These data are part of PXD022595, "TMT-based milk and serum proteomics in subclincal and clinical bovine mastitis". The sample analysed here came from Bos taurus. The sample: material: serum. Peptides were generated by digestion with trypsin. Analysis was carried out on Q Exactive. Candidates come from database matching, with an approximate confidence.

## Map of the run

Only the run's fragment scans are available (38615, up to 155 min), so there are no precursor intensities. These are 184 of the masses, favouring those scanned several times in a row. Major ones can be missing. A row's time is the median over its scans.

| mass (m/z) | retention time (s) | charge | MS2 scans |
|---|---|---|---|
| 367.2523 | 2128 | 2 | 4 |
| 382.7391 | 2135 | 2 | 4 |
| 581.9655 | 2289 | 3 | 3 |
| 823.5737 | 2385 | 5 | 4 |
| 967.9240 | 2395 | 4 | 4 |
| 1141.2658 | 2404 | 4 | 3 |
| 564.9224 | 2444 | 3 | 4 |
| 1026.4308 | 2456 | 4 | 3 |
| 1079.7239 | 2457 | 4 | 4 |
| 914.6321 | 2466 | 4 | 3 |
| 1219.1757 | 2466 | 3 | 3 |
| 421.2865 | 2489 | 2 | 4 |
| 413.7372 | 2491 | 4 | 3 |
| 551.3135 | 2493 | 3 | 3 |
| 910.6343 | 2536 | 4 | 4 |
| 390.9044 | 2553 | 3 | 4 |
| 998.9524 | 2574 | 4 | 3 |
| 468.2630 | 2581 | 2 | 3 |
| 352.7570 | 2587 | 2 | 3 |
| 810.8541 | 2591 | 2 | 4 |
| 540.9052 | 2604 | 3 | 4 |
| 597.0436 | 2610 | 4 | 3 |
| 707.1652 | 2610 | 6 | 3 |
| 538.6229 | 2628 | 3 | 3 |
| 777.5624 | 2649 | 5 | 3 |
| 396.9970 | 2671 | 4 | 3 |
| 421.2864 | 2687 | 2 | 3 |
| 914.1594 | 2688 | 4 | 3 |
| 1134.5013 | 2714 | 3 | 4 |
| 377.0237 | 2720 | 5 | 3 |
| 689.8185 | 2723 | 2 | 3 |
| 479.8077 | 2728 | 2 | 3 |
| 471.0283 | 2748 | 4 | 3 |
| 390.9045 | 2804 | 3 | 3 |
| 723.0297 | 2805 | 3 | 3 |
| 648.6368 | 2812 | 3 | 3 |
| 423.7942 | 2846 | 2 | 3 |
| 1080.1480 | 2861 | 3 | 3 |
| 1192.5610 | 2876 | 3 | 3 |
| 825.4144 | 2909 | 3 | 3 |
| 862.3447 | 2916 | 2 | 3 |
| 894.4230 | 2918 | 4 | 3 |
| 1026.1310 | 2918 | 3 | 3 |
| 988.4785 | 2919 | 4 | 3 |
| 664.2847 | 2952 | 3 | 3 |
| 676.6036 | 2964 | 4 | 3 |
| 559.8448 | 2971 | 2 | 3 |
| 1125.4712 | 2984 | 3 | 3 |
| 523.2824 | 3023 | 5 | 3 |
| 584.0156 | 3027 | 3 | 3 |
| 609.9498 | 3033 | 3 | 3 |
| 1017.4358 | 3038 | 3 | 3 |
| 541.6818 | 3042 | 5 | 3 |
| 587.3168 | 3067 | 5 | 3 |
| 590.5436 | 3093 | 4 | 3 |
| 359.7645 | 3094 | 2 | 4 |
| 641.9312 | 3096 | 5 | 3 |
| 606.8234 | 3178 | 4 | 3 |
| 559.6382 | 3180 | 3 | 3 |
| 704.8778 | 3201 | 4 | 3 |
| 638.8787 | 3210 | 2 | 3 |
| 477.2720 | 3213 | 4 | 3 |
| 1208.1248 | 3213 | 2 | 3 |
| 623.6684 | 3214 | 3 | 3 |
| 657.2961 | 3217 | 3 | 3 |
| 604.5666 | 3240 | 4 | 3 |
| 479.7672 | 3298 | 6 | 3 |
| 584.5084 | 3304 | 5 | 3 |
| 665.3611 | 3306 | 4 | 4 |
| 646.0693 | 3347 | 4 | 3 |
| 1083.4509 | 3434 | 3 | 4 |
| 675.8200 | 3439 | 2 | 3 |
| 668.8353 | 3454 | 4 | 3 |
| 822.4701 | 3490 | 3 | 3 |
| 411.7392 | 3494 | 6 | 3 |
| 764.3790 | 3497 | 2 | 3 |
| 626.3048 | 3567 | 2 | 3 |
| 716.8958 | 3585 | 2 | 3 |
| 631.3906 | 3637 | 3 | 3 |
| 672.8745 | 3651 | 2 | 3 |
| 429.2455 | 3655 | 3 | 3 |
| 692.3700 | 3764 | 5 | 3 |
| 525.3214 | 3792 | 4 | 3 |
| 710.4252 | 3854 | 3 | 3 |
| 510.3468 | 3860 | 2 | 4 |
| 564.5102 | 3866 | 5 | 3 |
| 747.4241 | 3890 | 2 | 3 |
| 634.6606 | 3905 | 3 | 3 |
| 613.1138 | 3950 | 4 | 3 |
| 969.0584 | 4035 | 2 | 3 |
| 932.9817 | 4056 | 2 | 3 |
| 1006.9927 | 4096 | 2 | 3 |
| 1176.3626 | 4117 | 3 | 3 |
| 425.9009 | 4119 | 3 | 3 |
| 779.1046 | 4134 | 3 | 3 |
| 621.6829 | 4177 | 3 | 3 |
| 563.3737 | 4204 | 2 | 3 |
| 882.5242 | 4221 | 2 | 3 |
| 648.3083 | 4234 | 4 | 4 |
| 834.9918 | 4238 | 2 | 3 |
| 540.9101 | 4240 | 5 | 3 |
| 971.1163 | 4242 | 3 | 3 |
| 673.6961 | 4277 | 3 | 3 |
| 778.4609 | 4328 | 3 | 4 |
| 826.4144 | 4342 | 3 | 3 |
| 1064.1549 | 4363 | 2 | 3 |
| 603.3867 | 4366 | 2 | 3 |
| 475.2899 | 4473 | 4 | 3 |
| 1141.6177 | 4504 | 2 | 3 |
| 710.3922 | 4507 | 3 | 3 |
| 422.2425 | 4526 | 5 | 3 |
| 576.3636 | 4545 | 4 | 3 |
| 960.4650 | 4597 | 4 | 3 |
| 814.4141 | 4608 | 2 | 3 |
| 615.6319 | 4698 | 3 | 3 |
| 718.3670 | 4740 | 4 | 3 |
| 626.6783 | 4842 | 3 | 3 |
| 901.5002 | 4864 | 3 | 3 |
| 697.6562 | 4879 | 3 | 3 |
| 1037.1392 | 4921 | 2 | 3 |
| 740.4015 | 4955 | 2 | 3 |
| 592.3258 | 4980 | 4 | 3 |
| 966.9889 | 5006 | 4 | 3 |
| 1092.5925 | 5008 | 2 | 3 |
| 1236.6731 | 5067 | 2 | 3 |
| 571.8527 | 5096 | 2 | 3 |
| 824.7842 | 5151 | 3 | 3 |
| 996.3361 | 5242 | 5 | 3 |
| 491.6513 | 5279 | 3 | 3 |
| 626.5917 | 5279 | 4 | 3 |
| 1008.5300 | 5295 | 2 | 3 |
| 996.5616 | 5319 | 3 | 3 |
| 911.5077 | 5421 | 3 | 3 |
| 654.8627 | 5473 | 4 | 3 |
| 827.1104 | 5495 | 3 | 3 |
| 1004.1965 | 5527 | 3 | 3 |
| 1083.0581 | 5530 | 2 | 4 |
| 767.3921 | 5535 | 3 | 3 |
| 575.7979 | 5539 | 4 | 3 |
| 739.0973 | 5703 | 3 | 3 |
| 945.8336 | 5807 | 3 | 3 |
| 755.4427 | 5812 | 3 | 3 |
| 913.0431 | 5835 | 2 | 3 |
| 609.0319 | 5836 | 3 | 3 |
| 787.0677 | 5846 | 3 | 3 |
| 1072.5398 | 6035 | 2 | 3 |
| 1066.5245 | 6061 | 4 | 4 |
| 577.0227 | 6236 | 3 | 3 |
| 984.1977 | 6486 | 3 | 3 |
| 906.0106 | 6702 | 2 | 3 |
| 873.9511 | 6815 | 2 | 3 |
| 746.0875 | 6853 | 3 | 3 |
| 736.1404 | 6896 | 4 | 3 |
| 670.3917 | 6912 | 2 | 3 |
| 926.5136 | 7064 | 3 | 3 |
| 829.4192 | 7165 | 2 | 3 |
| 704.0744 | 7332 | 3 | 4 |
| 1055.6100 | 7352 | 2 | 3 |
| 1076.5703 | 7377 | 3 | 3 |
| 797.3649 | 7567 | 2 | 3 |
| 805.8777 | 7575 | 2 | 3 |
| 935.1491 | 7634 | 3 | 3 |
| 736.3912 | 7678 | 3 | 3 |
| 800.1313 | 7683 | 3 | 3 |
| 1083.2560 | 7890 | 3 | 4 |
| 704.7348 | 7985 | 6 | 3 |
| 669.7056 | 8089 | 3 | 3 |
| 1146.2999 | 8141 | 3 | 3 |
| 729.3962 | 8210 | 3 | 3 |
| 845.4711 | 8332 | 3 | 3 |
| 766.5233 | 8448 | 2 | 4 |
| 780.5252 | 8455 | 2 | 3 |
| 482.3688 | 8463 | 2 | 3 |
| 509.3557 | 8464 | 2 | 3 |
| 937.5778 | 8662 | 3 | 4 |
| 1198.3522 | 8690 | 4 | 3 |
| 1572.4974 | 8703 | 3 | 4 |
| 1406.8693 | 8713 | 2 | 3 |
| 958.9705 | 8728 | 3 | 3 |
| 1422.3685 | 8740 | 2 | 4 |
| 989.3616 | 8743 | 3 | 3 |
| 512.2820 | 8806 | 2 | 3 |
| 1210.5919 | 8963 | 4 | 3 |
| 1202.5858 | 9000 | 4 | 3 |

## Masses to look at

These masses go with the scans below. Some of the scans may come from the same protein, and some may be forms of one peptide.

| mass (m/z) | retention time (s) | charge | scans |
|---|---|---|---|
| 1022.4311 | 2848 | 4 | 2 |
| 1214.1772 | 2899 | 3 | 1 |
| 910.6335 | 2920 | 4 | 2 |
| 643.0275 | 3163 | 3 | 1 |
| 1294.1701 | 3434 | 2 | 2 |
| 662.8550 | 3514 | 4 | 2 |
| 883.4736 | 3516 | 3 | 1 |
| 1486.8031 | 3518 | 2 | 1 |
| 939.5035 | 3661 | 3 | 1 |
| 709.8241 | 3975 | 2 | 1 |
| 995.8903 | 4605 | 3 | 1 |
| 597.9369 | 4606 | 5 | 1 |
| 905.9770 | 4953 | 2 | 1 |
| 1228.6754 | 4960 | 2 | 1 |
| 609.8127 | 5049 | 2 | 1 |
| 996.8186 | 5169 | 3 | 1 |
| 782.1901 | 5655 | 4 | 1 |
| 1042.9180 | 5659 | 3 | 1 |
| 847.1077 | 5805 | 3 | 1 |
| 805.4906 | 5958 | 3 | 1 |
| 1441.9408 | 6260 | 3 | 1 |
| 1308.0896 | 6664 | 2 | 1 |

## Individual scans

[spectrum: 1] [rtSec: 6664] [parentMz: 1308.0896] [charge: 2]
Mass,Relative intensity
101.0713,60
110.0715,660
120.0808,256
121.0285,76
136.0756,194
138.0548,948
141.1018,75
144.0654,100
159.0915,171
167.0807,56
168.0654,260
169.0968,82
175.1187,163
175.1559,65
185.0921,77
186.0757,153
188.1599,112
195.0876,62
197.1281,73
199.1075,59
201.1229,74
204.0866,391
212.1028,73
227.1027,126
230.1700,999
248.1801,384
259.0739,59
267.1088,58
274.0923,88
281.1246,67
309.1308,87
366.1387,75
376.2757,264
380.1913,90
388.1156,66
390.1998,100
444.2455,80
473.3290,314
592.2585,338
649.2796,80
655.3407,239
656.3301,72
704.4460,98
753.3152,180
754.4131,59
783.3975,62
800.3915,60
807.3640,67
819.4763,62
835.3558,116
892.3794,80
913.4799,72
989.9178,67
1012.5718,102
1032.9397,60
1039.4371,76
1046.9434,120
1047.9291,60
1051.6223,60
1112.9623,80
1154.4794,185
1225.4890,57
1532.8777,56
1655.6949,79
Best candidate: (tmt)-C(cam)SDGWGFDATTLDEHGNMLFL
Probability correct: 90%
Protein: Hemopexin (HPX, Q3SZV7)
Fragment assignments: 390.1998 b1; 592.2585 b3; 649.2796 b4; 835.3558 b5; 892.3794 b6; 1039.4371 b7; 1154.4794 b8; 989.9178 b16(2+); 1046.9434 b17(2+); 807.3640 a5; 309.1308 internal-HGN; 110.0715 immonium H; 120.0808 immonium F; 159.0915 immonium W; 230.1700 intact tag

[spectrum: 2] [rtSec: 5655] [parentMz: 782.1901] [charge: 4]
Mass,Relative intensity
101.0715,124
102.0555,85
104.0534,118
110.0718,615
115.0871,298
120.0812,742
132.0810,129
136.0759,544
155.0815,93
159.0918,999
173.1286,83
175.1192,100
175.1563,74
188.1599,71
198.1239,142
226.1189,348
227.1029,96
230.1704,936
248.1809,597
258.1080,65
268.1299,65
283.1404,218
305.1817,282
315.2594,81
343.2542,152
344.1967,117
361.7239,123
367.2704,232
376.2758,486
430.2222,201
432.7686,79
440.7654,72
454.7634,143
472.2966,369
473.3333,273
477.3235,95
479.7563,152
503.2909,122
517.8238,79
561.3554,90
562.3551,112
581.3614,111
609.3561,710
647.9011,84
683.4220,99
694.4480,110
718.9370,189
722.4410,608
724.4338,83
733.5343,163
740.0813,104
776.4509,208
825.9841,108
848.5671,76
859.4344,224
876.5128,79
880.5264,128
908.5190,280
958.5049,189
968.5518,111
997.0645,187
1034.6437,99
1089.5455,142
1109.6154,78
Best candidate: (tmt)-IEHLWPQGPSTVDAAFLWDK(tmt)K(tmt)
Probability correct: 99%
Protein: Hemopexin (HPX, Q3SZV7)
Fragment assignments: 376.2758 y1; 733.5343 y2; 367.2704 y2(2+); 848.5671 y3; 1034.6437 y4; 517.8238 y4(2+); 647.9011 y6(2+); 683.4220 y7(2+); 718.9370 y8(2+); 776.4509 y9(2+); 825.9841 y10(2+); 876.5128 y11(2+); 968.5518 y13(2+); 997.0645 y14(2+); 1109.6154 y16(2+); 740.0813 y16(3+); 343.2542 b1; 472.2966 b2; 609.3561 b3; 305.1817 b3(2+); 722.4410 b4; 361.7239 b4(2+); 908.5190 b5; 454.7634 b5(2+); 503.2909 b6(2+); 315.2594 a1; 581.3614 a3; 694.4480 a4; 880.5264 a5; 155.0815 internal-GP; 198.1239 internal-PQ-CO; 226.1189 internal-PQ; 258.1080 internal-DAA; 283.1404 internal-PQG; 101.0715 immonium Q; 102.0555 immonium E; 110.0718 immonium H; 120.0812 immonium F; 159.0918 immonium W; 230.1704 intact tag

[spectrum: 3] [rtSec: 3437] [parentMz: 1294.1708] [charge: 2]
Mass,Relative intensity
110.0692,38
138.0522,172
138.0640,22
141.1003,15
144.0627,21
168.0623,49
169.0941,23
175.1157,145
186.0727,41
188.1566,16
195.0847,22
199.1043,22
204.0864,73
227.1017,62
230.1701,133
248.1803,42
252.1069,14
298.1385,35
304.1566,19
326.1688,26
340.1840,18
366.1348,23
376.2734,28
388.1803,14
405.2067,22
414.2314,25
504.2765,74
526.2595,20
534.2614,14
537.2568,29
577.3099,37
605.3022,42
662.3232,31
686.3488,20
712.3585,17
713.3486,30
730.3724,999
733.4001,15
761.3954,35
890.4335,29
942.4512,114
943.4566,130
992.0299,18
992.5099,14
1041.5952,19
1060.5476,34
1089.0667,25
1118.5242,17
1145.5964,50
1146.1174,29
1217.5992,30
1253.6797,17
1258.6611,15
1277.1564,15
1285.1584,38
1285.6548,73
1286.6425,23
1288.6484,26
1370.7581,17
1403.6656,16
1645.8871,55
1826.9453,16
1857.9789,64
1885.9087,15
Best candidate: APELGHGVEGGNVAK(tmt)PDPEVTER
Probability correct: 99%
Protein: Hemopexin (HPX, Q3SZV7)
Fragment assignments: 175.1157 y1; 304.1566 y2; 405.2067 y3; 504.2765 y4; 730.3724 y6; 942.4512 y8; 1370.7581 y10; 1826.9453 y15; 992.0299 y17(2+); 1060.5476 y18(2+); 1089.0667 y19(2+); 1145.5964 y20(2+); 1258.6611 y22(2+); 169.0941 b2; 298.1385 b3; 605.3022 b6; 662.3232 b7; 761.3954 b8; 890.4335 b9; 1118.5242 b12; 1217.5992 b13; 1288.6484 b14; 1645.8871 b15; 1857.9789 b17; 388.1803 y3-NH3; 712.3585 y6-H2O; 713.3486 y6-NH3; 141.1003 a2; 577.3099 a6; 733.4001 a8; 1285.1584 precursor-H2O(2+); 1285.6548 precursor-NH3(2+); 227.1017 internal-PE; 252.1069 internal-GHG; 326.1688 internal-PEV; 340.1840 internal-PEL; 110.0692 immonium H; 230.1701 intact tag; 943.4566 y8 M+1

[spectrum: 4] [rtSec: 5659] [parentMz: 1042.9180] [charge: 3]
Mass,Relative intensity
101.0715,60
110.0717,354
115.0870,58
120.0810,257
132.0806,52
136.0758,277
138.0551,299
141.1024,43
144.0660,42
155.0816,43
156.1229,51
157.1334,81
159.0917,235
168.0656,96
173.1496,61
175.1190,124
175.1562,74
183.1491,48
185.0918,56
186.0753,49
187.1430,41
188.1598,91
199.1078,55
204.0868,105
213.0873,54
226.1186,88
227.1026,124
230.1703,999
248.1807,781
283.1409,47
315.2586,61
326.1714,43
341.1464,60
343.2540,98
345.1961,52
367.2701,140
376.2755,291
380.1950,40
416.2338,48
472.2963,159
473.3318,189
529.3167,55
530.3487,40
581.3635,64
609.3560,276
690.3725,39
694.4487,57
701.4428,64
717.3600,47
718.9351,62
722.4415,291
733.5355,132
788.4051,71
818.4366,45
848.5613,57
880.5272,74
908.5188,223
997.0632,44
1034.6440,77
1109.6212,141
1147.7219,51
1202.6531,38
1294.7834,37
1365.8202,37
Best candidate: (tmt)-IEHLWPQGPSTVDAAFLWDK(tmt)K(tmt) picked at isotope +1
Probability correct: 99%
Protein: Hemopexin (HPX, Q3SZV7)
Fragment assignments: 376.2755 y1; 733.5355 y2; 367.2701 y2(2+); 848.5613 y3; 1034.6440 y4; 1147.7219 y5; 1294.7834 y6; 1365.8202 y7; 718.9351 y8(2+); 997.0632 y14(2+); 1109.6212 y16(2+); 1202.6531 y17(2+); 343.2540 b1; 472.2963 b2; 609.3560 b3; 722.4415 b4; 908.5188 b5; 315.2586 a1; 581.3635 a3; 694.4487 a4; 880.5272 a5; 283.1409 internal-PQG; 380.1950 internal-EHL; 101.0715 immonium Q; 110.0717 immonium H; 120.0810 immonium F; 159.0917 immonium W; 230.1703 intact tag

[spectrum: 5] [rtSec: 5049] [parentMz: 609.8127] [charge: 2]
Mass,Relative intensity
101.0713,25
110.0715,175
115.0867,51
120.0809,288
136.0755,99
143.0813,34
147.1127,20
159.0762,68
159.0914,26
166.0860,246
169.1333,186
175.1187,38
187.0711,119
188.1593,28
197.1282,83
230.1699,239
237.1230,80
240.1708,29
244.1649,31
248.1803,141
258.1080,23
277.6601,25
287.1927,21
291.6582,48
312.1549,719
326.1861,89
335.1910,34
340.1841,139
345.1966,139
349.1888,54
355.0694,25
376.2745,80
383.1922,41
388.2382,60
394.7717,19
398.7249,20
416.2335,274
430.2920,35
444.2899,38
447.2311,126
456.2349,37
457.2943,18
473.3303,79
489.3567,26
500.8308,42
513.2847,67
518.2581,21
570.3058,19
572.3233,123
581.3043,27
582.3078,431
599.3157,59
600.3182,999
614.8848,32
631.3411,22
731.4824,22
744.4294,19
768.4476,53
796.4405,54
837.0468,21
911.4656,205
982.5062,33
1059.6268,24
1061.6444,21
Best candidate: (tmt)-DAPSPVDAAF
Probability correct: 99%
Protein: Hemopexin (HPX, Q3SZV7)
Fragment assignments: 166.0860 y1; 237.1230 y2; 345.1966 b1; 416.2335 b2; 513.2847 b3; 600.3182 b4; 796.4405 b6; 911.4656 b7; 982.5062 b8; 582.3078 b4-H2O; 388.2382 a2; 572.3233 a4; 768.4476 a6; 115.0867 internal-AA-CO; 143.0813 internal-AA; 159.0762 internal-DA-CO; 169.1333 internal-PV-CO; 187.0711 internal-DA; 197.1282 internal-PV; 258.1080 internal-DAA; 312.1549 internal-PVD; 383.1922 internal-PVDA; 120.0809 immonium F; 230.1699 intact tag

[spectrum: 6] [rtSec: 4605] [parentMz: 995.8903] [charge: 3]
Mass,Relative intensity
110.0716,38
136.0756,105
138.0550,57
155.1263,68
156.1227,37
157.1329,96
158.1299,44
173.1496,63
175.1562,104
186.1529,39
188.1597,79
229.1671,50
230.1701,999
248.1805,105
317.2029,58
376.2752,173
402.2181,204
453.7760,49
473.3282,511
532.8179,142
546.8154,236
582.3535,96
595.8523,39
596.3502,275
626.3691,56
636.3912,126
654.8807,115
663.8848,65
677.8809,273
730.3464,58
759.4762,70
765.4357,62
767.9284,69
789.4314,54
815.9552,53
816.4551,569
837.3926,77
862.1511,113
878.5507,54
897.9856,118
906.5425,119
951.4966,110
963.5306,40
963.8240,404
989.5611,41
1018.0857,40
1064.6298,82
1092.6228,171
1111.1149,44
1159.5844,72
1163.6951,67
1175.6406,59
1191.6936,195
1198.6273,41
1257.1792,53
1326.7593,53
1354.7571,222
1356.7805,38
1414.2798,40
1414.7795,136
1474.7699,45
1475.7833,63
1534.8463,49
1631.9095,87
Best candidate: (tmt)-GDK(tmt)FWVYPPEK(tmt)GEEYPK(tmt)
Probability correct: 99%
Protein: Hemopexin (HPX, Q3SZV7)
Fragment assignments: 376.2752 y1; 473.3282 y2; 636.3912 y3; 765.4357 y4; 951.4966 y6; 654.8807 y7(2+); 1534.8463 y9; 767.9284 y9(2+); 1631.9095 y10; 816.4551 y10(2+); 897.9856 y11(2+); 862.1511 y15(3+); 402.2181 b2; 759.4762 b3; 906.5425 b4; 453.7760 b4(2+); 1092.6228 b5; 546.8154 b5(2+); 1191.6936 b6; 596.3502 b6(2+); 1354.7571 b7; 677.8809 b7(2+); 1018.0857 b11(2+); 1111.1149 b13(2+); 1175.6406 b14(2+); 1257.1792 b15(2+); 878.5507 a4; 1064.6298 a5; 1163.6951 a6; 1326.7593 a7; 136.0756 immonium Y; 230.1701 intact tag

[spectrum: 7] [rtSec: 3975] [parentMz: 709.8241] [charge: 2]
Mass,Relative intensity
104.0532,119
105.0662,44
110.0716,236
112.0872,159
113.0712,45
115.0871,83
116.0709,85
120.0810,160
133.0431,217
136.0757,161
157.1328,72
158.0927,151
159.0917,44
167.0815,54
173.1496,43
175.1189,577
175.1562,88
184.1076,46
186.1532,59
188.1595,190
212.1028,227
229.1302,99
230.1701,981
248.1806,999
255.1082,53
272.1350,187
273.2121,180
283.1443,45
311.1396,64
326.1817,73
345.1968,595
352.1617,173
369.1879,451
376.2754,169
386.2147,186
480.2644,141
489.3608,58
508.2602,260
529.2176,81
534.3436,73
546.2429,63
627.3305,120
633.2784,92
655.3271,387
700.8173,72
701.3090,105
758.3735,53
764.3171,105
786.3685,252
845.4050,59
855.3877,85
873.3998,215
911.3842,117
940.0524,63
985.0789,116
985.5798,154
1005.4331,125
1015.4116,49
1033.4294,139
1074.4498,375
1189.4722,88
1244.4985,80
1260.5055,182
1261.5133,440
Best candidate: (tmt)-DYFMSC(cam)PNR
Probability correct: 99%
Protein: Hemopexin (HPX, Q3SZV7)
Fragment assignments: 175.1189 y1; 386.2147 y3; 546.2429 y4; 633.2784 y5; 764.3171 y6; 911.3842 y7; 1074.4498 y8; 345.1968 b1; 508.2602 b2; 655.3271 b3; 786.3685 b4; 873.3998 b5; 1033.4294 b6; 158.0927 y1-NH3; 272.1350 y2-NH3; 369.1879 y3-NH3; 529.2176 y4-NH3; 855.3877 b5-H2O; 1015.4116 b6-H2O; 480.2644 a2; 627.3305 a3; 758.3735 a4; 845.4050 a5; 1005.4331 a6; 700.8173 precursor-H2O(2+); 701.3090 precursor-NH3(2+); 184.1076 internal-PN-CO; 212.1028 internal-PN; 283.1443 internal-YF-CO; 311.1396 internal-YF; 104.0532 immonium M; 112.0872 immonium R-NH3; 120.0810 immonium F; 133.0431 immonium C(cam); 136.0757 immonium Y; 230.1701 intact tag

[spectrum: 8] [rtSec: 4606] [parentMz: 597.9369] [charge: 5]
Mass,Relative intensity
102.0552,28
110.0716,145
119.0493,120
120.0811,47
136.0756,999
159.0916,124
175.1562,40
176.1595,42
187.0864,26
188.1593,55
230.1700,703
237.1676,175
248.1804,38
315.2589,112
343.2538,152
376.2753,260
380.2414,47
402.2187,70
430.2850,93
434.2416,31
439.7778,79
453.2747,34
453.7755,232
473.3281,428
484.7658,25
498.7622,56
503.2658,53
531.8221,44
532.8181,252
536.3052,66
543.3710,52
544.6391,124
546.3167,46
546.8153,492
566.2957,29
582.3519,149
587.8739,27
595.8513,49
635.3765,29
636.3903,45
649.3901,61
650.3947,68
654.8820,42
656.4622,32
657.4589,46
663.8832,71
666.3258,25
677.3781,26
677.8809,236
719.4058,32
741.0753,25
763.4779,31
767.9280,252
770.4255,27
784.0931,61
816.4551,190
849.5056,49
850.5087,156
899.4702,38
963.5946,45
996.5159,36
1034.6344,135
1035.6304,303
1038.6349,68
The same neutral mass as scan 6, in a different charge state and at about the same time. Recurring here: scan 6's b5(2+), b7(2+), y1, y2, y3, y7(2+), y9(2+) and y10(2+).
Best candidate: (tmt)-GDK(tmt)FWVYPPEK(tmt)GEEYPK(tmt)
Probability correct: 99%
Protein: Hemopexin (HPX, Q3SZV7)
Fragment assignments: 376.2753 y1; 473.3281 y2; 237.1676 y2(2+); 636.3903 y3; 654.8820 y7(2+); 719.4058 y8(2+); 767.9280 y9(2+); 816.4551 y10(2+); 544.6391 y10(3+); 402.2187 b2; 380.2414 b3(2+); 453.7755 b4(2+); 546.8153 b5(2+); 677.8809 b7(2+); 741.0753 b13(3+); 784.0931 b14(3+); 770.4255 internal-PEK(tmt)GE; 899.4702 internal-PEK(tmt)GEE; 102.0552 immonium E; 120.0811 immonium F; 136.0756 immonium Y; 159.0916 immonium W; 230.1700 intact tag

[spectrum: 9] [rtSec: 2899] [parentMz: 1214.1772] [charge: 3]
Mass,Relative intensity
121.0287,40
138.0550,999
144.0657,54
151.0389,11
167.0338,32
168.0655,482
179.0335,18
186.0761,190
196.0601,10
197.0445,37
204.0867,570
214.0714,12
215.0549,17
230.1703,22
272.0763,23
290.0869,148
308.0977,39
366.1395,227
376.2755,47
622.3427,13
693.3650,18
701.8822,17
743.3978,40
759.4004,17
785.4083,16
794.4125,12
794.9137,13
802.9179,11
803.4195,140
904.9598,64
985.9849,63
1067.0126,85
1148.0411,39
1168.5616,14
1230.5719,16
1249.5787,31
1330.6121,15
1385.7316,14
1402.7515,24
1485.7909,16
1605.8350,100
Best candidate: (tmt)-N(HexNAc4Hex5NeuGc2)ATQHMDK(tmt) picked at isotope +1
Probability correct: 90%
Protein: Hemopexin (HPX, Q3SZV7)
Fragment assignments: 376.2755 y1; 622.3427 y3; 759.4004 y4; 138.0550 HexNAc fragment oxonium; 144.0657 HexNAc fragment oxonium; 168.0655 HexNAc-2H2O oxonium; 186.0761 HexNAc-H2O oxonium; 204.0867 HexNAc oxonium; 290.0869 NeuGc-H2O oxonium; 308.0977 NeuGc oxonium; 366.1395 HexHexNAc oxonium; 701.8822 Y0(2+); 803.4195 Y1(2+); 904.9598 Y2(2+); 985.9849 Y3(2+); 1067.0126 Y4(2+); 1148.0411 Y5(2+); 1402.7515 Y0; 1605.8350 Y1; 230.1703 intact tag

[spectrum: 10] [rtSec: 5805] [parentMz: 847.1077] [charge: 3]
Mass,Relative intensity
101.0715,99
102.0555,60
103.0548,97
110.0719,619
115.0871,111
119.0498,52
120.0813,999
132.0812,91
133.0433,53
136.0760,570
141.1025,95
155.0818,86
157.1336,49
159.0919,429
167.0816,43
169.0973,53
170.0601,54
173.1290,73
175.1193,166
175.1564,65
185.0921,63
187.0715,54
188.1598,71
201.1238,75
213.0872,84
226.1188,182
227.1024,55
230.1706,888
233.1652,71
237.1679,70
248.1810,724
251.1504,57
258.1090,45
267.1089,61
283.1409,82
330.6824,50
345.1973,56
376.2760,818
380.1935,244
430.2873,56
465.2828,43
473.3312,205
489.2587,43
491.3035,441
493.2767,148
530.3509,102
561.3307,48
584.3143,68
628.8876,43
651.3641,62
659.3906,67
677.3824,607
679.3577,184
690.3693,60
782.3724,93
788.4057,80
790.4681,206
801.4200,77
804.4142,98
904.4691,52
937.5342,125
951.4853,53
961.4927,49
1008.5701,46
Best candidate: IEHLWPQGPSTVDAAFLWDK(tmt)
Probability correct: 99%
Protein: Hemopexin (HPX, Q3SZV7)
Fragment assignments: 376.2760 y1; 491.3035 y2; 677.3824 y3; 790.4681 y4; 937.5342 y5; 1008.5701 y6; 380.1935 b3; 493.2767 b4; 679.3577 b5; 904.4691 b7; 961.4927 b8; 330.6824 y3-NH3(2+); 465.2828 a4; 651.3641 a5; 155.0818 internal-GP; 167.0816 internal-PS-H2O; 173.1290 internal-TV-CO; 185.0921 internal-PS; 187.0715 internal-DA; 201.1238 internal-TV; 226.1188 internal-PQ; 251.1504 internal-HL; 258.1090 internal-DAA; 267.1089 internal-EH; 283.1409 internal-PQG; 101.0715 immonium Q; 102.0555 immonium E; 110.0719 immonium H; 120.0813 immonium F; 159.0919 immonium W; 230.1706 intact tag

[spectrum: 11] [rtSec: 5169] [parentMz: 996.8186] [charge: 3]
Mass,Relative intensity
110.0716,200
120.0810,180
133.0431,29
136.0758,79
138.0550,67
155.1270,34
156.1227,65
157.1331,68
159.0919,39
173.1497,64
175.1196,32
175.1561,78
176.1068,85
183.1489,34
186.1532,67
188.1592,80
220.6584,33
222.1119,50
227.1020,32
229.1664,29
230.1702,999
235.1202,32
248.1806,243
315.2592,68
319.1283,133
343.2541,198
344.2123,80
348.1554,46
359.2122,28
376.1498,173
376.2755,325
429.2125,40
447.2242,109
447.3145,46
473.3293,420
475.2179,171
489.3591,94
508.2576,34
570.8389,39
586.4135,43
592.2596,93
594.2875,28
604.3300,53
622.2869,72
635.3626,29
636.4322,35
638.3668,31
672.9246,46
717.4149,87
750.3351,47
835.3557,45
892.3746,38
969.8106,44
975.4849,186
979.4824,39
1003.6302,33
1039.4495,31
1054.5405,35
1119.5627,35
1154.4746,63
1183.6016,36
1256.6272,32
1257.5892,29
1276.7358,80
Against scan 1, the neutral mass is about 373.27 Da heavier. Recurring here: that scan's b3, b5, b6, b7 and b8.
Best candidate: (tmt)-C(cam)SDGWGFDATTLDEHGNM(ox)LFLK(tmt)
Probability correct: 90%
Protein: Hemopexin (HPX, Q3SZV7)
Fragment assignments: 376.2755 y1; 489.3591 y2; 636.4322 y3; 975.4849 y15(2+); 592.2596 b3; 835.3557 b5; 892.3746 b6; 1039.4495 b7; 1154.4746 b8; 110.0716 immonium H; 120.0810 immonium F; 133.0431 immonium C(cam); 159.0919 immonium W; 230.1702 intact tag

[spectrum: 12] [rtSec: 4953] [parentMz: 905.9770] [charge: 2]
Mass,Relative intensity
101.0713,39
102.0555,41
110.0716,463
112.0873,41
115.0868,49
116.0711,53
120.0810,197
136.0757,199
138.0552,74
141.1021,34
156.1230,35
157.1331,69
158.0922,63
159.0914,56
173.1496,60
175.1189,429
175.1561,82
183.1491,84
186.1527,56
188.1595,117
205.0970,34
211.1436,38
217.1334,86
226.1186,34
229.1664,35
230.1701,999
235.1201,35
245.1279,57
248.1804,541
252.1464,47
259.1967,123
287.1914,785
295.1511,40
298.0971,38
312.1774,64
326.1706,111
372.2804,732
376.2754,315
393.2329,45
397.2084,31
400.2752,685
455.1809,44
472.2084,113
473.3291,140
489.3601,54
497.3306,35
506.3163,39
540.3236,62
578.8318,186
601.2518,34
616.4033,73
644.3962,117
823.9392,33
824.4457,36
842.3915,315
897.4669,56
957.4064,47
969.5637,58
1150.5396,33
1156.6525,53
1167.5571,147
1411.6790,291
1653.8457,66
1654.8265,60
Best candidate: (tmt)-GIPFPLDAAVEC(cam)HR
Probability correct: 99%
Protein: Hemopexin (HPX, Q3SZV7)
Fragment assignments: 175.1189 y1; 312.1774 y2; 472.2084 y3; 601.2518 y4; 842.3915 y7; 1167.5571 y10; 1411.6790 y12; 287.1914 b1; 400.2752 b2; 497.3306 b3; 644.3962 b4; 969.5637 b7; 158.0922 y1-NH3; 295.1511 y2-NH3; 455.1809 y3-NH3; 1150.5396 y10-NH3; 259.1967 a1; 372.2804 a2; 616.4033 a4; 897.4669 precursor-NH3(2+); 183.1491 internal-IP-CO; 211.1436 internal-IP; 217.1334 internal-PF-CO; 245.1279 internal-PF; 298.0971 internal-C(cam)H; 326.1706 internal-PLD; 397.2084 internal-PLDA; 102.0555 immonium E; 110.0716 immonium H; 112.0873 immonium R-NH3; 120.0810 immonium F; 230.1701 intact tag

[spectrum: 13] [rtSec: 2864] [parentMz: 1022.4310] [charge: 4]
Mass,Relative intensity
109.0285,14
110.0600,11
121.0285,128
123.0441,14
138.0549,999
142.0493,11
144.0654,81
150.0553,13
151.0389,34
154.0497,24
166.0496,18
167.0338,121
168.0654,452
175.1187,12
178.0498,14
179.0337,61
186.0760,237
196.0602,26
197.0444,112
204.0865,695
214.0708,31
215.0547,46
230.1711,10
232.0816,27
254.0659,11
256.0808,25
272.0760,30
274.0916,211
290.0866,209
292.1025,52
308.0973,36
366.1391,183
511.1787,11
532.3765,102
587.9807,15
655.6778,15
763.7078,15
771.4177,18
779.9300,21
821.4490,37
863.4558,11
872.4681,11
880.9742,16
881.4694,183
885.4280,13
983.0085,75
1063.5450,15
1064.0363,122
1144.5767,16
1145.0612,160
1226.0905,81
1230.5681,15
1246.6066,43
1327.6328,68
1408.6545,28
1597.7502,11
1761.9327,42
Best candidate: (tmt)-N(HexNAc4Hex5NeuAc1NeuGc2)ATQHMDK(tmt)R
Probability correct: 90%
Protein: Hemopexin (HPX, Q3SZV7)
Fragment assignments: 175.1187 y1; 532.3765 y2; 138.0549 HexNAc fragment oxonium; 144.0654 HexNAc fragment oxonium; 168.0654 HexNAc-2H2O oxonium; 186.0760 HexNAc-H2O oxonium; 204.0865 HexNAc oxonium; 274.0916 NeuAc-H2O oxonium; 290.0866 NeuGc-H2O oxonium; 292.1025 NeuAc oxonium; 308.0973 NeuGc oxonium; 366.1391 HexHexNAc oxonium; 587.9807 Y1(3+); 655.6778 Y2(3+); 763.7078 Y4(3+); 779.9300 Y0(2+); 881.4694 Y1(2+); 983.0085 Y2(2+); 1064.0363 Y3(2+); 1145.0612 Y4(2+); 1226.0905 Y5(2+); 1761.9327 Y1; 230.1711 intact tag

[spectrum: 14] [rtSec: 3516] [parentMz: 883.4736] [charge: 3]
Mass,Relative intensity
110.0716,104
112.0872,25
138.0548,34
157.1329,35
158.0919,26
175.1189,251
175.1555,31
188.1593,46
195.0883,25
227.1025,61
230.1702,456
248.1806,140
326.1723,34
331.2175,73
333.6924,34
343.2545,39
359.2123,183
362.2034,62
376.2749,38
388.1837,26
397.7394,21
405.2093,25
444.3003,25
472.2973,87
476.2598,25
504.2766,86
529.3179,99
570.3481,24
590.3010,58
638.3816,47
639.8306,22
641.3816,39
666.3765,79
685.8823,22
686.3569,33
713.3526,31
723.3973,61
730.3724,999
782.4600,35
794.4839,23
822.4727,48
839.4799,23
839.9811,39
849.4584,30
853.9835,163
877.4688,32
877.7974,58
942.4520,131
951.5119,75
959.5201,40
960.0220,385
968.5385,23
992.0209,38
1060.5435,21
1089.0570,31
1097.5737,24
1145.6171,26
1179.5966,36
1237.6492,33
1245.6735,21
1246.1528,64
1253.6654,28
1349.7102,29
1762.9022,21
Compared with scan 3, this peptide measures about 61.07 Da heavier. The peaks in common include scan 3's y1, y3, y4, y6, y8, y17(2+), y18(2+) and y19(2+). Shifted by that mass: scan 3's b3 to 359.2123 (b1 here), b6 to 666.3765 (b4 here), b7 to 723.3973 (b5 here), b8 to 822.4727 (b6 here), b9 to 951.5119 (b7 here).
Best candidate: (tmt)-ELGHGVEGGNVAK(tmt)PDPEVTER
Probability correct: 99%
Protein: Hemopexin (HPX, Q3SZV7)
Fragment assignments: 175.1189 y1; 405.2093 y3; 504.2766 y4; 730.3724 y6; 942.4520 y8; 685.8823 y10(2+); 849.4584 y14(2+); 992.0209 y17(2+); 1060.5435 y18(2+); 1089.0570 y19(2+); 359.2123 b1; 472.2973 b2; 529.3179 b3; 666.3765 b4; 333.6924 b4(2+); 723.3973 b5; 362.2034 b5(2+); 822.4727 b6; 951.5119 b7; 476.2598 b7(2+); 1179.5966 b10; 590.3010 b10(2+); 639.8306 b11(2+); 1349.7102 b12; 853.9835 b13(2+); 960.0220 b15(2+); 1237.6492 b20(2+); 158.0919 y1-NH3; 388.1837 y3-NH3; 713.3526 y6-NH3; 331.2175 a1; 444.3003 a2; 638.3816 a4; 877.4688 precursor-H2O(3+); 877.7974 precursor-NH3(3+); 195.0883 internal-GH; 227.1025 internal-PE; 326.1723 internal-PEV; 570.3481 internal-K(tmt)PD; 641.3816 internal-AK(tmt)PD; 110.0716 immonium H; 112.0872 immonium R-NH3; 230.1702 intact tag

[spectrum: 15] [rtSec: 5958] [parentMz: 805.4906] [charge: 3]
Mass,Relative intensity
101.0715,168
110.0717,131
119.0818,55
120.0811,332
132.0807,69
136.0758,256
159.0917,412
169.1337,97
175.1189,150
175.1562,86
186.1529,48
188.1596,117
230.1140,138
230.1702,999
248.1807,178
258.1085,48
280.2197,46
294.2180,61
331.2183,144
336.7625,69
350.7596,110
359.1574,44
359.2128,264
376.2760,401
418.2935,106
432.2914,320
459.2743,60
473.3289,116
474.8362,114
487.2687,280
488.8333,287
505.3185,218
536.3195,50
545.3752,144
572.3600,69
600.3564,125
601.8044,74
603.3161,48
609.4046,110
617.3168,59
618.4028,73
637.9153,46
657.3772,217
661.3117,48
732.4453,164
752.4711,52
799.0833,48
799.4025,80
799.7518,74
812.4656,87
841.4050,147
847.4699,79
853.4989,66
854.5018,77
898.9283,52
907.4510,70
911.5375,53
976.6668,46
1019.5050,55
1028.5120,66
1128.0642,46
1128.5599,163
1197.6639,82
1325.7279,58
Best candidate: (tmt)-K(tmt)LYLIQGTQVYIFLTR
Probability correct: 99%
Protein: Hemopexin (HPX, Q3SZV7)
Fragment assignments: 175.1189 y1; 536.3195 y4; 812.4656 y6; 911.5375 y7; 1197.6639 y10; 1325.7279 y11; 294.2180 b1(2+); 350.7596 b2(2+); 432.2914 b3(2+); 976.6668 b4; 488.8333 b4(2+); 545.3752 b5(2+); 609.4046 b6(2+); 637.9153 b7(2+); 752.4711 b9(2+); 101.0715 immonium Q; 120.0811 immonium F; 136.0758 immonium Y; 230.1702 intact tag

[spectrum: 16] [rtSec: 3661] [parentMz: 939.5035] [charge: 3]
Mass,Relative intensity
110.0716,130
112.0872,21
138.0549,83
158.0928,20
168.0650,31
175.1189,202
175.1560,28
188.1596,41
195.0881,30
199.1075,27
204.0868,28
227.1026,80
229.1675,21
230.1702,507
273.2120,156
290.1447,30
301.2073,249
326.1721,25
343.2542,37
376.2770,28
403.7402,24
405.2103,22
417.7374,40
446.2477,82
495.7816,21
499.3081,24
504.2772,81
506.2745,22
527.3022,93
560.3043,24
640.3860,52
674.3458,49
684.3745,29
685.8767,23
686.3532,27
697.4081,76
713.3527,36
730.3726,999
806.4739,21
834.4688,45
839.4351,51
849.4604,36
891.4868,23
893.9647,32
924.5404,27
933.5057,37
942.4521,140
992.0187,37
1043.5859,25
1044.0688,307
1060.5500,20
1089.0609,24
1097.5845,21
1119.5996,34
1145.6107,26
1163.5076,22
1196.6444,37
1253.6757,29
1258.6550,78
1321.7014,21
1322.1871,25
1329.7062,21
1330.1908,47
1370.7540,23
Against scan 3, the neutral mass is about 229.16 Da heavier. The peaks in common include scan 3's y6, y8, y10, y17(2+), y18(2+), y19(2+), y20(2+) and y22(2+). Shifted by that mass: that scan's b3 to 527.3022, b6 to 834.4688, b7 to 891.4868, b9 to 1119.5996.
Best candidate: (tmt)-APELGHGVEGGNVAK(tmt)PDPEVTER
Probability correct: 99%
Protein: Hemopexin (HPX, Q3SZV7)
Fragment assignments: 175.1189 y1; 405.2103 y3; 504.2772 y4; 730.3726 y6; 942.4521 y8; 1370.7540 y10; 685.8767 y10(2+); 849.4604 y14(2+); 992.0187 y17(2+); 1060.5500 y18(2+); 1089.0609 y19(2+); 1145.6107 y20(2+); 1258.6550 y22(2+); 839.4351 y22(3+); 301.2073 b1; 527.3022 b3; 640.3860 b4; 697.4081 b5; 834.4688 b6; 417.7374 b6(2+); 891.4868 b7; 446.2477 b7(2+); 495.7816 b8(2+); 1119.5996 b9; 560.3043 b9(2+); 674.3458 b12(2+); 1044.0688 b17(2+); 1321.7014 b22(2+); 158.0928 y1-NH3; 713.3527 y6-NH3; 273.2120 a1; 499.3081 a3; 806.4739 a6; 933.5057 precursor-H2O(3+); 195.0881 internal-GH; 199.1075 internal-PE-CO; 227.1026 internal-PE; 326.1721 internal-PEV; 110.0716 immonium H; 112.0872 immonium R-NH3; 230.1702 intact tag

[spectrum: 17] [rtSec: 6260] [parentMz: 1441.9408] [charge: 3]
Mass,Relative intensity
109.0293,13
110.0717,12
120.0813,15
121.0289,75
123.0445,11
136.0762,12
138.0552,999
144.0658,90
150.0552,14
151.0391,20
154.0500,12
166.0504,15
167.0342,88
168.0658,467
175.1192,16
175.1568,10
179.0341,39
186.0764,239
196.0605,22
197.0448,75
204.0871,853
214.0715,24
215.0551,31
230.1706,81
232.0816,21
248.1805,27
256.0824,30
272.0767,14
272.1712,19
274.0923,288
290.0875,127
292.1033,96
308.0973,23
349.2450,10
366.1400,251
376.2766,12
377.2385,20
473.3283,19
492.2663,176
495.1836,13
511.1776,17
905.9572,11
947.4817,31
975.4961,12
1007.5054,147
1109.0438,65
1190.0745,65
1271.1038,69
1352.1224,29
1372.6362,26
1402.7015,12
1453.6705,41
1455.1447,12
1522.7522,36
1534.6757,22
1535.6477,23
Best candidate: (tmt)-FDPVTGEVN(HexNAc4Hex5NeuAc2NeuGc1)STYPR picked at isotope +1
Probability correct: 90%
Protein: Hemopexin (HPX, Q3SZV7)
Fragment assignments: 175.1192 y1; 272.1712 y2; 377.2385 b1; 492.2663 b2; 975.4961 b7; 349.2450 a1; 138.0552 HexNAc fragment oxonium; 144.0658 HexNAc fragment oxonium; 168.0658 HexNAc-2H2O oxonium; 186.0764 HexNAc-H2O oxonium; 204.0871 HexNAc oxonium; 274.0923 NeuAc-H2O oxonium; 290.0875 NeuGc-H2O oxonium; 292.1033 NeuAc oxonium; 308.0973 NeuGc oxonium; 366.1400 HexHexNAc oxonium; 905.9572 Y0(2+); 1007.5054 Y1(2+); 1109.0438 Y2(2+); 1190.0745 Y3(2+); 1271.1038 Y4(2+); 1352.1224 Y5(2+); 120.0813 immonium F; 136.0762 immonium Y; 230.1706 intact tag

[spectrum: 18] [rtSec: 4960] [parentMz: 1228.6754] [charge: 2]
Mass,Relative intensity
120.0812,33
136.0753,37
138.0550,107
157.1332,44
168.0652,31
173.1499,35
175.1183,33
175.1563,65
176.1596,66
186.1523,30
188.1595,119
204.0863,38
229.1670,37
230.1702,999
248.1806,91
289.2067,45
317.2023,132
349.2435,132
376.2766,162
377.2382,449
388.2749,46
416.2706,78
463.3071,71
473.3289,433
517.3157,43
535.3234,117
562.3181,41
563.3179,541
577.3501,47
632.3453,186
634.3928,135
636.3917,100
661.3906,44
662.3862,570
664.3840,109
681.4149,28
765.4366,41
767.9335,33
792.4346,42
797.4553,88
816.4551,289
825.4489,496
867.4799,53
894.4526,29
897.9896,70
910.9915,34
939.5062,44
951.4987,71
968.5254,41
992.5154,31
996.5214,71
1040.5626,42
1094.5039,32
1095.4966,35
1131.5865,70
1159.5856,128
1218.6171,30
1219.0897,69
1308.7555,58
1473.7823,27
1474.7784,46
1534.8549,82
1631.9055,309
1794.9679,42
Against scan 8, this peptide measures about 529.31 Da lighter. Recurring here: scan 8's y1, y2, y3, y9(2+) and y10(2+).
Best candidate: (tmt)-FWVYPPEK(tmt)GEEYPK(tmt)
Probability correct: 99%
Protein: Hemopexin (HPX, Q3SZV7)
Fragment assignments: 376.2766 y1; 473.3289 y2; 636.3917 y3; 765.4366 y4; 951.4987 y6; 1308.7555 y7; 1534.8549 y9; 767.9335 y9(2+); 1631.9055 y10; 816.4551 y10(2+); 1794.9679 y11; 897.9896 y11(2+); 1040.5626 y13(2+); 377.2382 b1; 563.3179 b2; 662.3862 b3; 825.4489 b4; 910.9915 b11(2+); 992.5154 b12(2+); 349.2435 a1; 535.3234 a2; 634.3928 a3; 797.4553 a4; 681.4149 internal-PPEK(tmt); 867.4799 internal-PPEK(tmt)GE; 120.0812 immonium F; 136.0753 immonium Y; 230.1702 intact tag
Another precursor seems to contribute: (tmt)-SVTDC(cam)TSNFC(cam)LFQSNSK(tmt)/2 at m/z 1227.10, with 416.2706 b2; 463.3071 y2; 517.3157 b3; 577.3501 y3; 632.3453 b4; 664.3840 y4; 939.5062 y6; 1094.5039 b8

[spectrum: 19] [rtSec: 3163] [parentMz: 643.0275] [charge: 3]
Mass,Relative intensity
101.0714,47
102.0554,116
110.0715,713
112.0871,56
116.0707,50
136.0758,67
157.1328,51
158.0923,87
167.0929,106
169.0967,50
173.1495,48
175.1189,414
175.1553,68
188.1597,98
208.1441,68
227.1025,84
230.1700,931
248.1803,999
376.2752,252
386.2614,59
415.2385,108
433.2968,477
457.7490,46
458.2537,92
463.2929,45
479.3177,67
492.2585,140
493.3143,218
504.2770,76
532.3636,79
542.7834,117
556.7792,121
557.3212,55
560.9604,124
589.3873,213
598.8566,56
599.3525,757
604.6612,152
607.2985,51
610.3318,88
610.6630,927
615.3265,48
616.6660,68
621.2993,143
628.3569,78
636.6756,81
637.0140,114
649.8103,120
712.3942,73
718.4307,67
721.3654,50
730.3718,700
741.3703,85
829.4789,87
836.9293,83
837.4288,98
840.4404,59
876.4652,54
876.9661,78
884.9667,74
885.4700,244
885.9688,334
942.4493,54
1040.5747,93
Compared with scan 3, this peptide measures about 660.27 Da lighter. Recurring here: scan 3's y1, y4, y6 and y8. Shifted by that mass: scan 3's b12 to 458.2537 (b3 here), b13 to 557.3212 (b4 here).
Best candidate: (tmt)-GGNVAK(tmt)PDPEVTER
Probability correct: 99%
Protein: Hemopexin (HPX, Q3SZV7)
Fragment assignments: 175.1189 y1; 504.2770 y4; 730.3718 y6; 942.4493 y8; 458.2537 b3; 557.3212 b4; 628.3569 b5; 493.3143 b6(2+); 599.3525 b8(2+); 712.3942 b10(2+); 876.9661 b13(2+); 158.0923 y1-NH3; 637.0140 precursor-H2O(3+); 102.0554 immonium E; 112.0871 immonium R-NH3; 230.1700 intact tag

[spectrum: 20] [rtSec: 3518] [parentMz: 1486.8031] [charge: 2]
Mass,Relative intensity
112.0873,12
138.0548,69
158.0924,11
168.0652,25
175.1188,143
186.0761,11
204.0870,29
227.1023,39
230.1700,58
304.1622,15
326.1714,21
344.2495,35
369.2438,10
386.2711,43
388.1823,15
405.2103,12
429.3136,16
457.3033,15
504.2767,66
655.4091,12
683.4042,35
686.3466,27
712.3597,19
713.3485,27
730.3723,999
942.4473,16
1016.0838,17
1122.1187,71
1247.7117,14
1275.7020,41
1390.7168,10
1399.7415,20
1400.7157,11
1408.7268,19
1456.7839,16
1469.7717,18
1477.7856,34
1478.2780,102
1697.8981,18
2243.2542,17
Compared with scan 16, the neutral mass is about 156.10 Da heavier. Shared peaks include scan 16's y1, y3, y4, y6 and y8. Moved by the same mass, divided by the ion's charge: that scan's b1 to 457.3033 (b2 here), b3 to 683.4042 (b4 here), b9 to 1275.7020 (b10 here), b17(2+) to 1122.1187 (b18(2+) here), b22(2+) to 1399.7415 (b23(2+) here).
Best candidate: (tmt)-RAPELGHGVEGGNVAK(tmt)PDPEVTER
Probability correct: 90%
Protein: Hemopexin (HPX, Q3SZV7)
Fragment assignments: 175.1188 y1; 304.1622 y2; 405.2103 y3; 504.2767 y4; 730.3723 y6; 942.4473 y8; 1697.8981 y14; 386.2711 b1; 457.3033 b2; 683.4042 b4; 1275.7020 b10; 1016.0838 b16(2+); 1122.1187 b18(2+); 1399.7415 b23(2+); 158.0924 y1-NH3; 388.1823 y3-NH3; 712.3597 y6-H2O; 713.3485 y6-NH3; 429.3136 a2; 655.4091 a4; 1247.7117 a10; 1477.7856 precursor-H2O(2+); 1478.2780 precursor-NH3(2+); 227.1023 internal-PE; 326.1714 internal-PEV; 112.0873 immonium R-NH3; 230.1700 intact tag

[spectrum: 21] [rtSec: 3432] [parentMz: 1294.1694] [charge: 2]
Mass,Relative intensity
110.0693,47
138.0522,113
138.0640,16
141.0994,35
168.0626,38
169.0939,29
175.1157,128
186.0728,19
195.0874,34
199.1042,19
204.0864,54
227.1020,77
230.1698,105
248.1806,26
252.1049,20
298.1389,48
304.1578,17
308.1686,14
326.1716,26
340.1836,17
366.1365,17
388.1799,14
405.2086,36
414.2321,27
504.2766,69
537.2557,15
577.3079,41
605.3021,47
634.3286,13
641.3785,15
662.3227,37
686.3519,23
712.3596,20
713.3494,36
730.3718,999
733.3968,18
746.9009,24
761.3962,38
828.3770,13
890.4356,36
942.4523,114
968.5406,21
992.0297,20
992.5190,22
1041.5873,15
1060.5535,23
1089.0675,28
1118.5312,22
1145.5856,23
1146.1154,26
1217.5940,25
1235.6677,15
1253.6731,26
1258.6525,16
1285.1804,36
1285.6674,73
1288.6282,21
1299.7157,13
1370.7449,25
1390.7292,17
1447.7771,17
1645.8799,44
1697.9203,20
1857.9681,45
Same precursor as scan 3 and at about the same time. Recurring here: scan 3's y6, y8, y10, y17(2+), y18(2+), y19(2+), y20(2+) and y22(2+).
Best candidate: APELGHGVEGGNVAK(tmt)PDPEVTER
Probability correct: 99%
Protein: Hemopexin (HPX, Q3SZV7)
Fragment assignments: 175.1157 y1; 304.1578 y2; 405.2086 y3; 504.2766 y4; 730.3718 y6; 942.4523 y8; 1299.7157 y9; 1370.7449 y10; 1697.9203 y14; 992.0297 y17(2+); 1060.5535 y18(2+); 1089.0675 y19(2+); 1145.5856 y20(2+); 1258.6525 y22(2+); 169.0939 b2; 298.1389 b3; 605.3021 b6; 662.3227 b7; 761.3962 b8; 890.4356 b9; 1118.5312 b12; 1217.5940 b13; 1288.6282 b14; 1645.8799 b15; 1857.9681 b17; 388.1799 y3-NH3; 712.3596 y6-H2O; 713.3494 y6-NH3; 828.3770 y7-NH3; 577.3079 a6; 634.3286 a7; 733.3968 a8; 1285.1804 precursor-H2O(2+); 1285.6674 precursor-NH3(2+); 195.0874 internal-GH; 227.1020 internal-PE; 308.1686 internal-LGH; 326.1716 internal-PEV; 340.1836 internal-PEL; 641.3785 internal-AK(tmt)PD; 110.0693 immonium H; 230.1698 intact tag

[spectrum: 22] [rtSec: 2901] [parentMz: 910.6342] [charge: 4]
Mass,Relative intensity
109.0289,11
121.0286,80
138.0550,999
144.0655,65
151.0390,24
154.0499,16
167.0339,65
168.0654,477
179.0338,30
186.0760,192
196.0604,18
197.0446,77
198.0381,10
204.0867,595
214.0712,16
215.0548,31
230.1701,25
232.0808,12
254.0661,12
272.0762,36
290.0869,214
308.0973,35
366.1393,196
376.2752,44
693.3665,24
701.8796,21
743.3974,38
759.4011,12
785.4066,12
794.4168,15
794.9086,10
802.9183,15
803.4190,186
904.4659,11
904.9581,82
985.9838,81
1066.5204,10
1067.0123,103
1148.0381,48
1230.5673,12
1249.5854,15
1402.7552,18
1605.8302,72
Best candidate: (tmt)-N(HexNAc4Hex5NeuGc2)ATQHMDK(tmt)
Probability correct: 90%
Protein: Hemopexin (HPX, Q3SZV7)
Fragment assignments: 376.2752 y1; 759.4011 y4; 138.0550 HexNAc fragment oxonium; 144.0655 HexNAc fragment oxonium; 168.0654 HexNAc-2H2O oxonium; 186.0760 HexNAc-H2O oxonium; 204.0867 HexNAc oxonium; 290.0869 NeuGc-H2O oxonium; 308.0973 NeuGc oxonium; 366.1393 HexHexNAc oxonium; 701.8796 Y0(2+); 803.4190 Y1(2+); 904.9581 Y2(2+); 985.9838 Y3(2+); 1067.0123 Y4(2+); 1148.0381 Y5(2+); 1402.7552 Y0; 1605.8302 Y1; 230.1701 intact tag

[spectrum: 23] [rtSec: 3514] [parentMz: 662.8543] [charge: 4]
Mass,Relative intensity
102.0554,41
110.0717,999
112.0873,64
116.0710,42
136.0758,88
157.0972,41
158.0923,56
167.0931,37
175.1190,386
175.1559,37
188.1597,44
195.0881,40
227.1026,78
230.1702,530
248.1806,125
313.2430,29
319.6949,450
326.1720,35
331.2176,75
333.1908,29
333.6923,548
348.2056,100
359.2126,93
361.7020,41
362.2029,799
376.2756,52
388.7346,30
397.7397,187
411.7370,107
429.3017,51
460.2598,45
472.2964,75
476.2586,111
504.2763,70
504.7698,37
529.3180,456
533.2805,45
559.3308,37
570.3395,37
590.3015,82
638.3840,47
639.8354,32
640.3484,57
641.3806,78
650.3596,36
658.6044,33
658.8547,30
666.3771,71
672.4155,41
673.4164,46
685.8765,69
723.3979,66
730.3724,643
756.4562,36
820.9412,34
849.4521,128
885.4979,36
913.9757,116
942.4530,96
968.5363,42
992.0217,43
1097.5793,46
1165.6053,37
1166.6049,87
Same neutral mass as scan 14, in a different charge state and at about the same time. The peaks in common include that scan's b11(2+), y1, y4, y6, y8, y10(2+), y14(2+) and y17(2+).
Best candidate: (tmt)-ELGHGVEGGNVAK(tmt)PDPEVTER
Probability correct: 99%
Protein: Hemopexin (HPX, Q3SZV7)
Fragment assignments: 175.1190 y1; 504.2763 y4; 730.3724 y6; 942.4530 y8; 650.3596 y9(2+); 685.8765 y10(2+); 820.9412 y13(2+); 849.4521 y14(2+); 913.9757 y15(2+); 992.0217 y17(2+); 359.2126 b1; 472.2964 b2; 529.3180 b3; 666.3771 b4; 333.6923 b4(2+); 723.3979 b5; 362.2029 b5(2+); 411.7370 b6(2+); 476.2586 b7(2+); 504.7698 b8(2+); 533.2805 b9(2+); 590.3015 b10(2+); 639.8354 b11(2+); 640.3484 b15(3+); 158.0923 y1-NH3; 331.2176 a1; 638.3840 a4; 658.6044 precursor-NH3(4+); 157.0972 internal-GV; 167.0931 internal-GH-CO; 195.0881 internal-GH; 227.1026 internal-PE; 326.1720 internal-PEV; 429.3017 internal-AK(tmt); 641.3806 internal-AK(tmt)PD; 102.0554 immonium E; 110.0717 immonium H; 112.0873 immonium R-NH3; 230.1702 intact tag; 658.8547 precursor-NH3(4+) M+1

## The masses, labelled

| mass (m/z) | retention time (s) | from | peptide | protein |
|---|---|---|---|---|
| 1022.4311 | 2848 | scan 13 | (tmt)-N(HexNAc4Hex5NeuAc1NeuGc2)ATQHMDK(tmt)R | HPX |
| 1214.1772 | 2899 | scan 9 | (tmt)-N(HexNAc4Hex5NeuGc2)ATQHMDK(tmt) picked at isotope +1 | HPX |
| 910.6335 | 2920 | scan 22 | (tmt)-N(HexNAc4Hex5NeuGc2)ATQHMDK(tmt) | HPX |
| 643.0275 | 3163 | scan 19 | (tmt)-GGNVAK(tmt)PDPEVTER | HPX |
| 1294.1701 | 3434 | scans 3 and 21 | APELGHGVEGGNVAK(tmt)PDPEVTER | HPX |
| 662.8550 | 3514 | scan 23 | (tmt)-ELGHGVEGGNVAK(tmt)PDPEVTER | HPX |
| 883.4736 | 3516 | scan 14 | (tmt)-ELGHGVEGGNVAK(tmt)PDPEVTER | HPX |
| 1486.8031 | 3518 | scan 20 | (tmt)-RAPELGHGVEGGNVAK(tmt)PDPEVTER | HPX |
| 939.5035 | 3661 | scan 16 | (tmt)-APELGHGVEGGNVAK(tmt)PDPEVTER | HPX |
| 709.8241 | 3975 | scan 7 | (tmt)-DYFMSC(cam)PNR | HPX |
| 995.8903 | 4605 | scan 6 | (tmt)-GDK(tmt)FWVYPPEK(tmt)GEEYPK(tmt) | HPX |
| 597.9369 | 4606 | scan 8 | (tmt)-GDK(tmt)FWVYPPEK(tmt)GEEYPK(tmt) | HPX |
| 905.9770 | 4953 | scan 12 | (tmt)-GIPFPLDAAVEC(cam)HR | HPX |
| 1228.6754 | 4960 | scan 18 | (tmt)-FWVYPPEK(tmt)GEEYPK(tmt) | HPX |
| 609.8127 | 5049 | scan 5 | (tmt)-DAPSPVDAAF | HPX |
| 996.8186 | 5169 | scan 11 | (tmt)-C(cam)SDGWGFDATTLDEHGNM(ox)LFLK(tmt) | HPX |
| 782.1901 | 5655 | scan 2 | (tmt)-IEHLWPQGPSTVDAAFLWDK(tmt)K(tmt) | HPX |
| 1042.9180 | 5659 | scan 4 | (tmt)-IEHLWPQGPSTVDAAFLWDK(tmt)K(tmt) picked at isotope +1 | HPX |
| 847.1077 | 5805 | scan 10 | IEHLWPQGPSTVDAAFLWDK(tmt) | HPX |
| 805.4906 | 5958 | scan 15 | (tmt)-K(tmt)LYLIQGTQVYIFLTR | HPX |
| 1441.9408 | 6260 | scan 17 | (tmt)-FDPVTGEVN(HexNAc4Hex5NeuAc2NeuGc1)STYPR picked at isotope +1 | HPX |
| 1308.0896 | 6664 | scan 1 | (tmt)-C(cam)SDGWGFDATTLDEHGNMLFL | HPX |

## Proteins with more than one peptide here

- Scans 1, 2, 3, 4, 5, 6, 7, 8, 9, 10, 11, 12, 13, 14, 15, 16, 17, 18, 19, 20, 21, 22 and 23: 17 peptides of Hemopexin (HPX, Q3SZV7). These scans cover residues 28-73, 94-103, 115-131, 139-152, 210-223, 227-235, 241-249 and 290-325 of its 459 residues.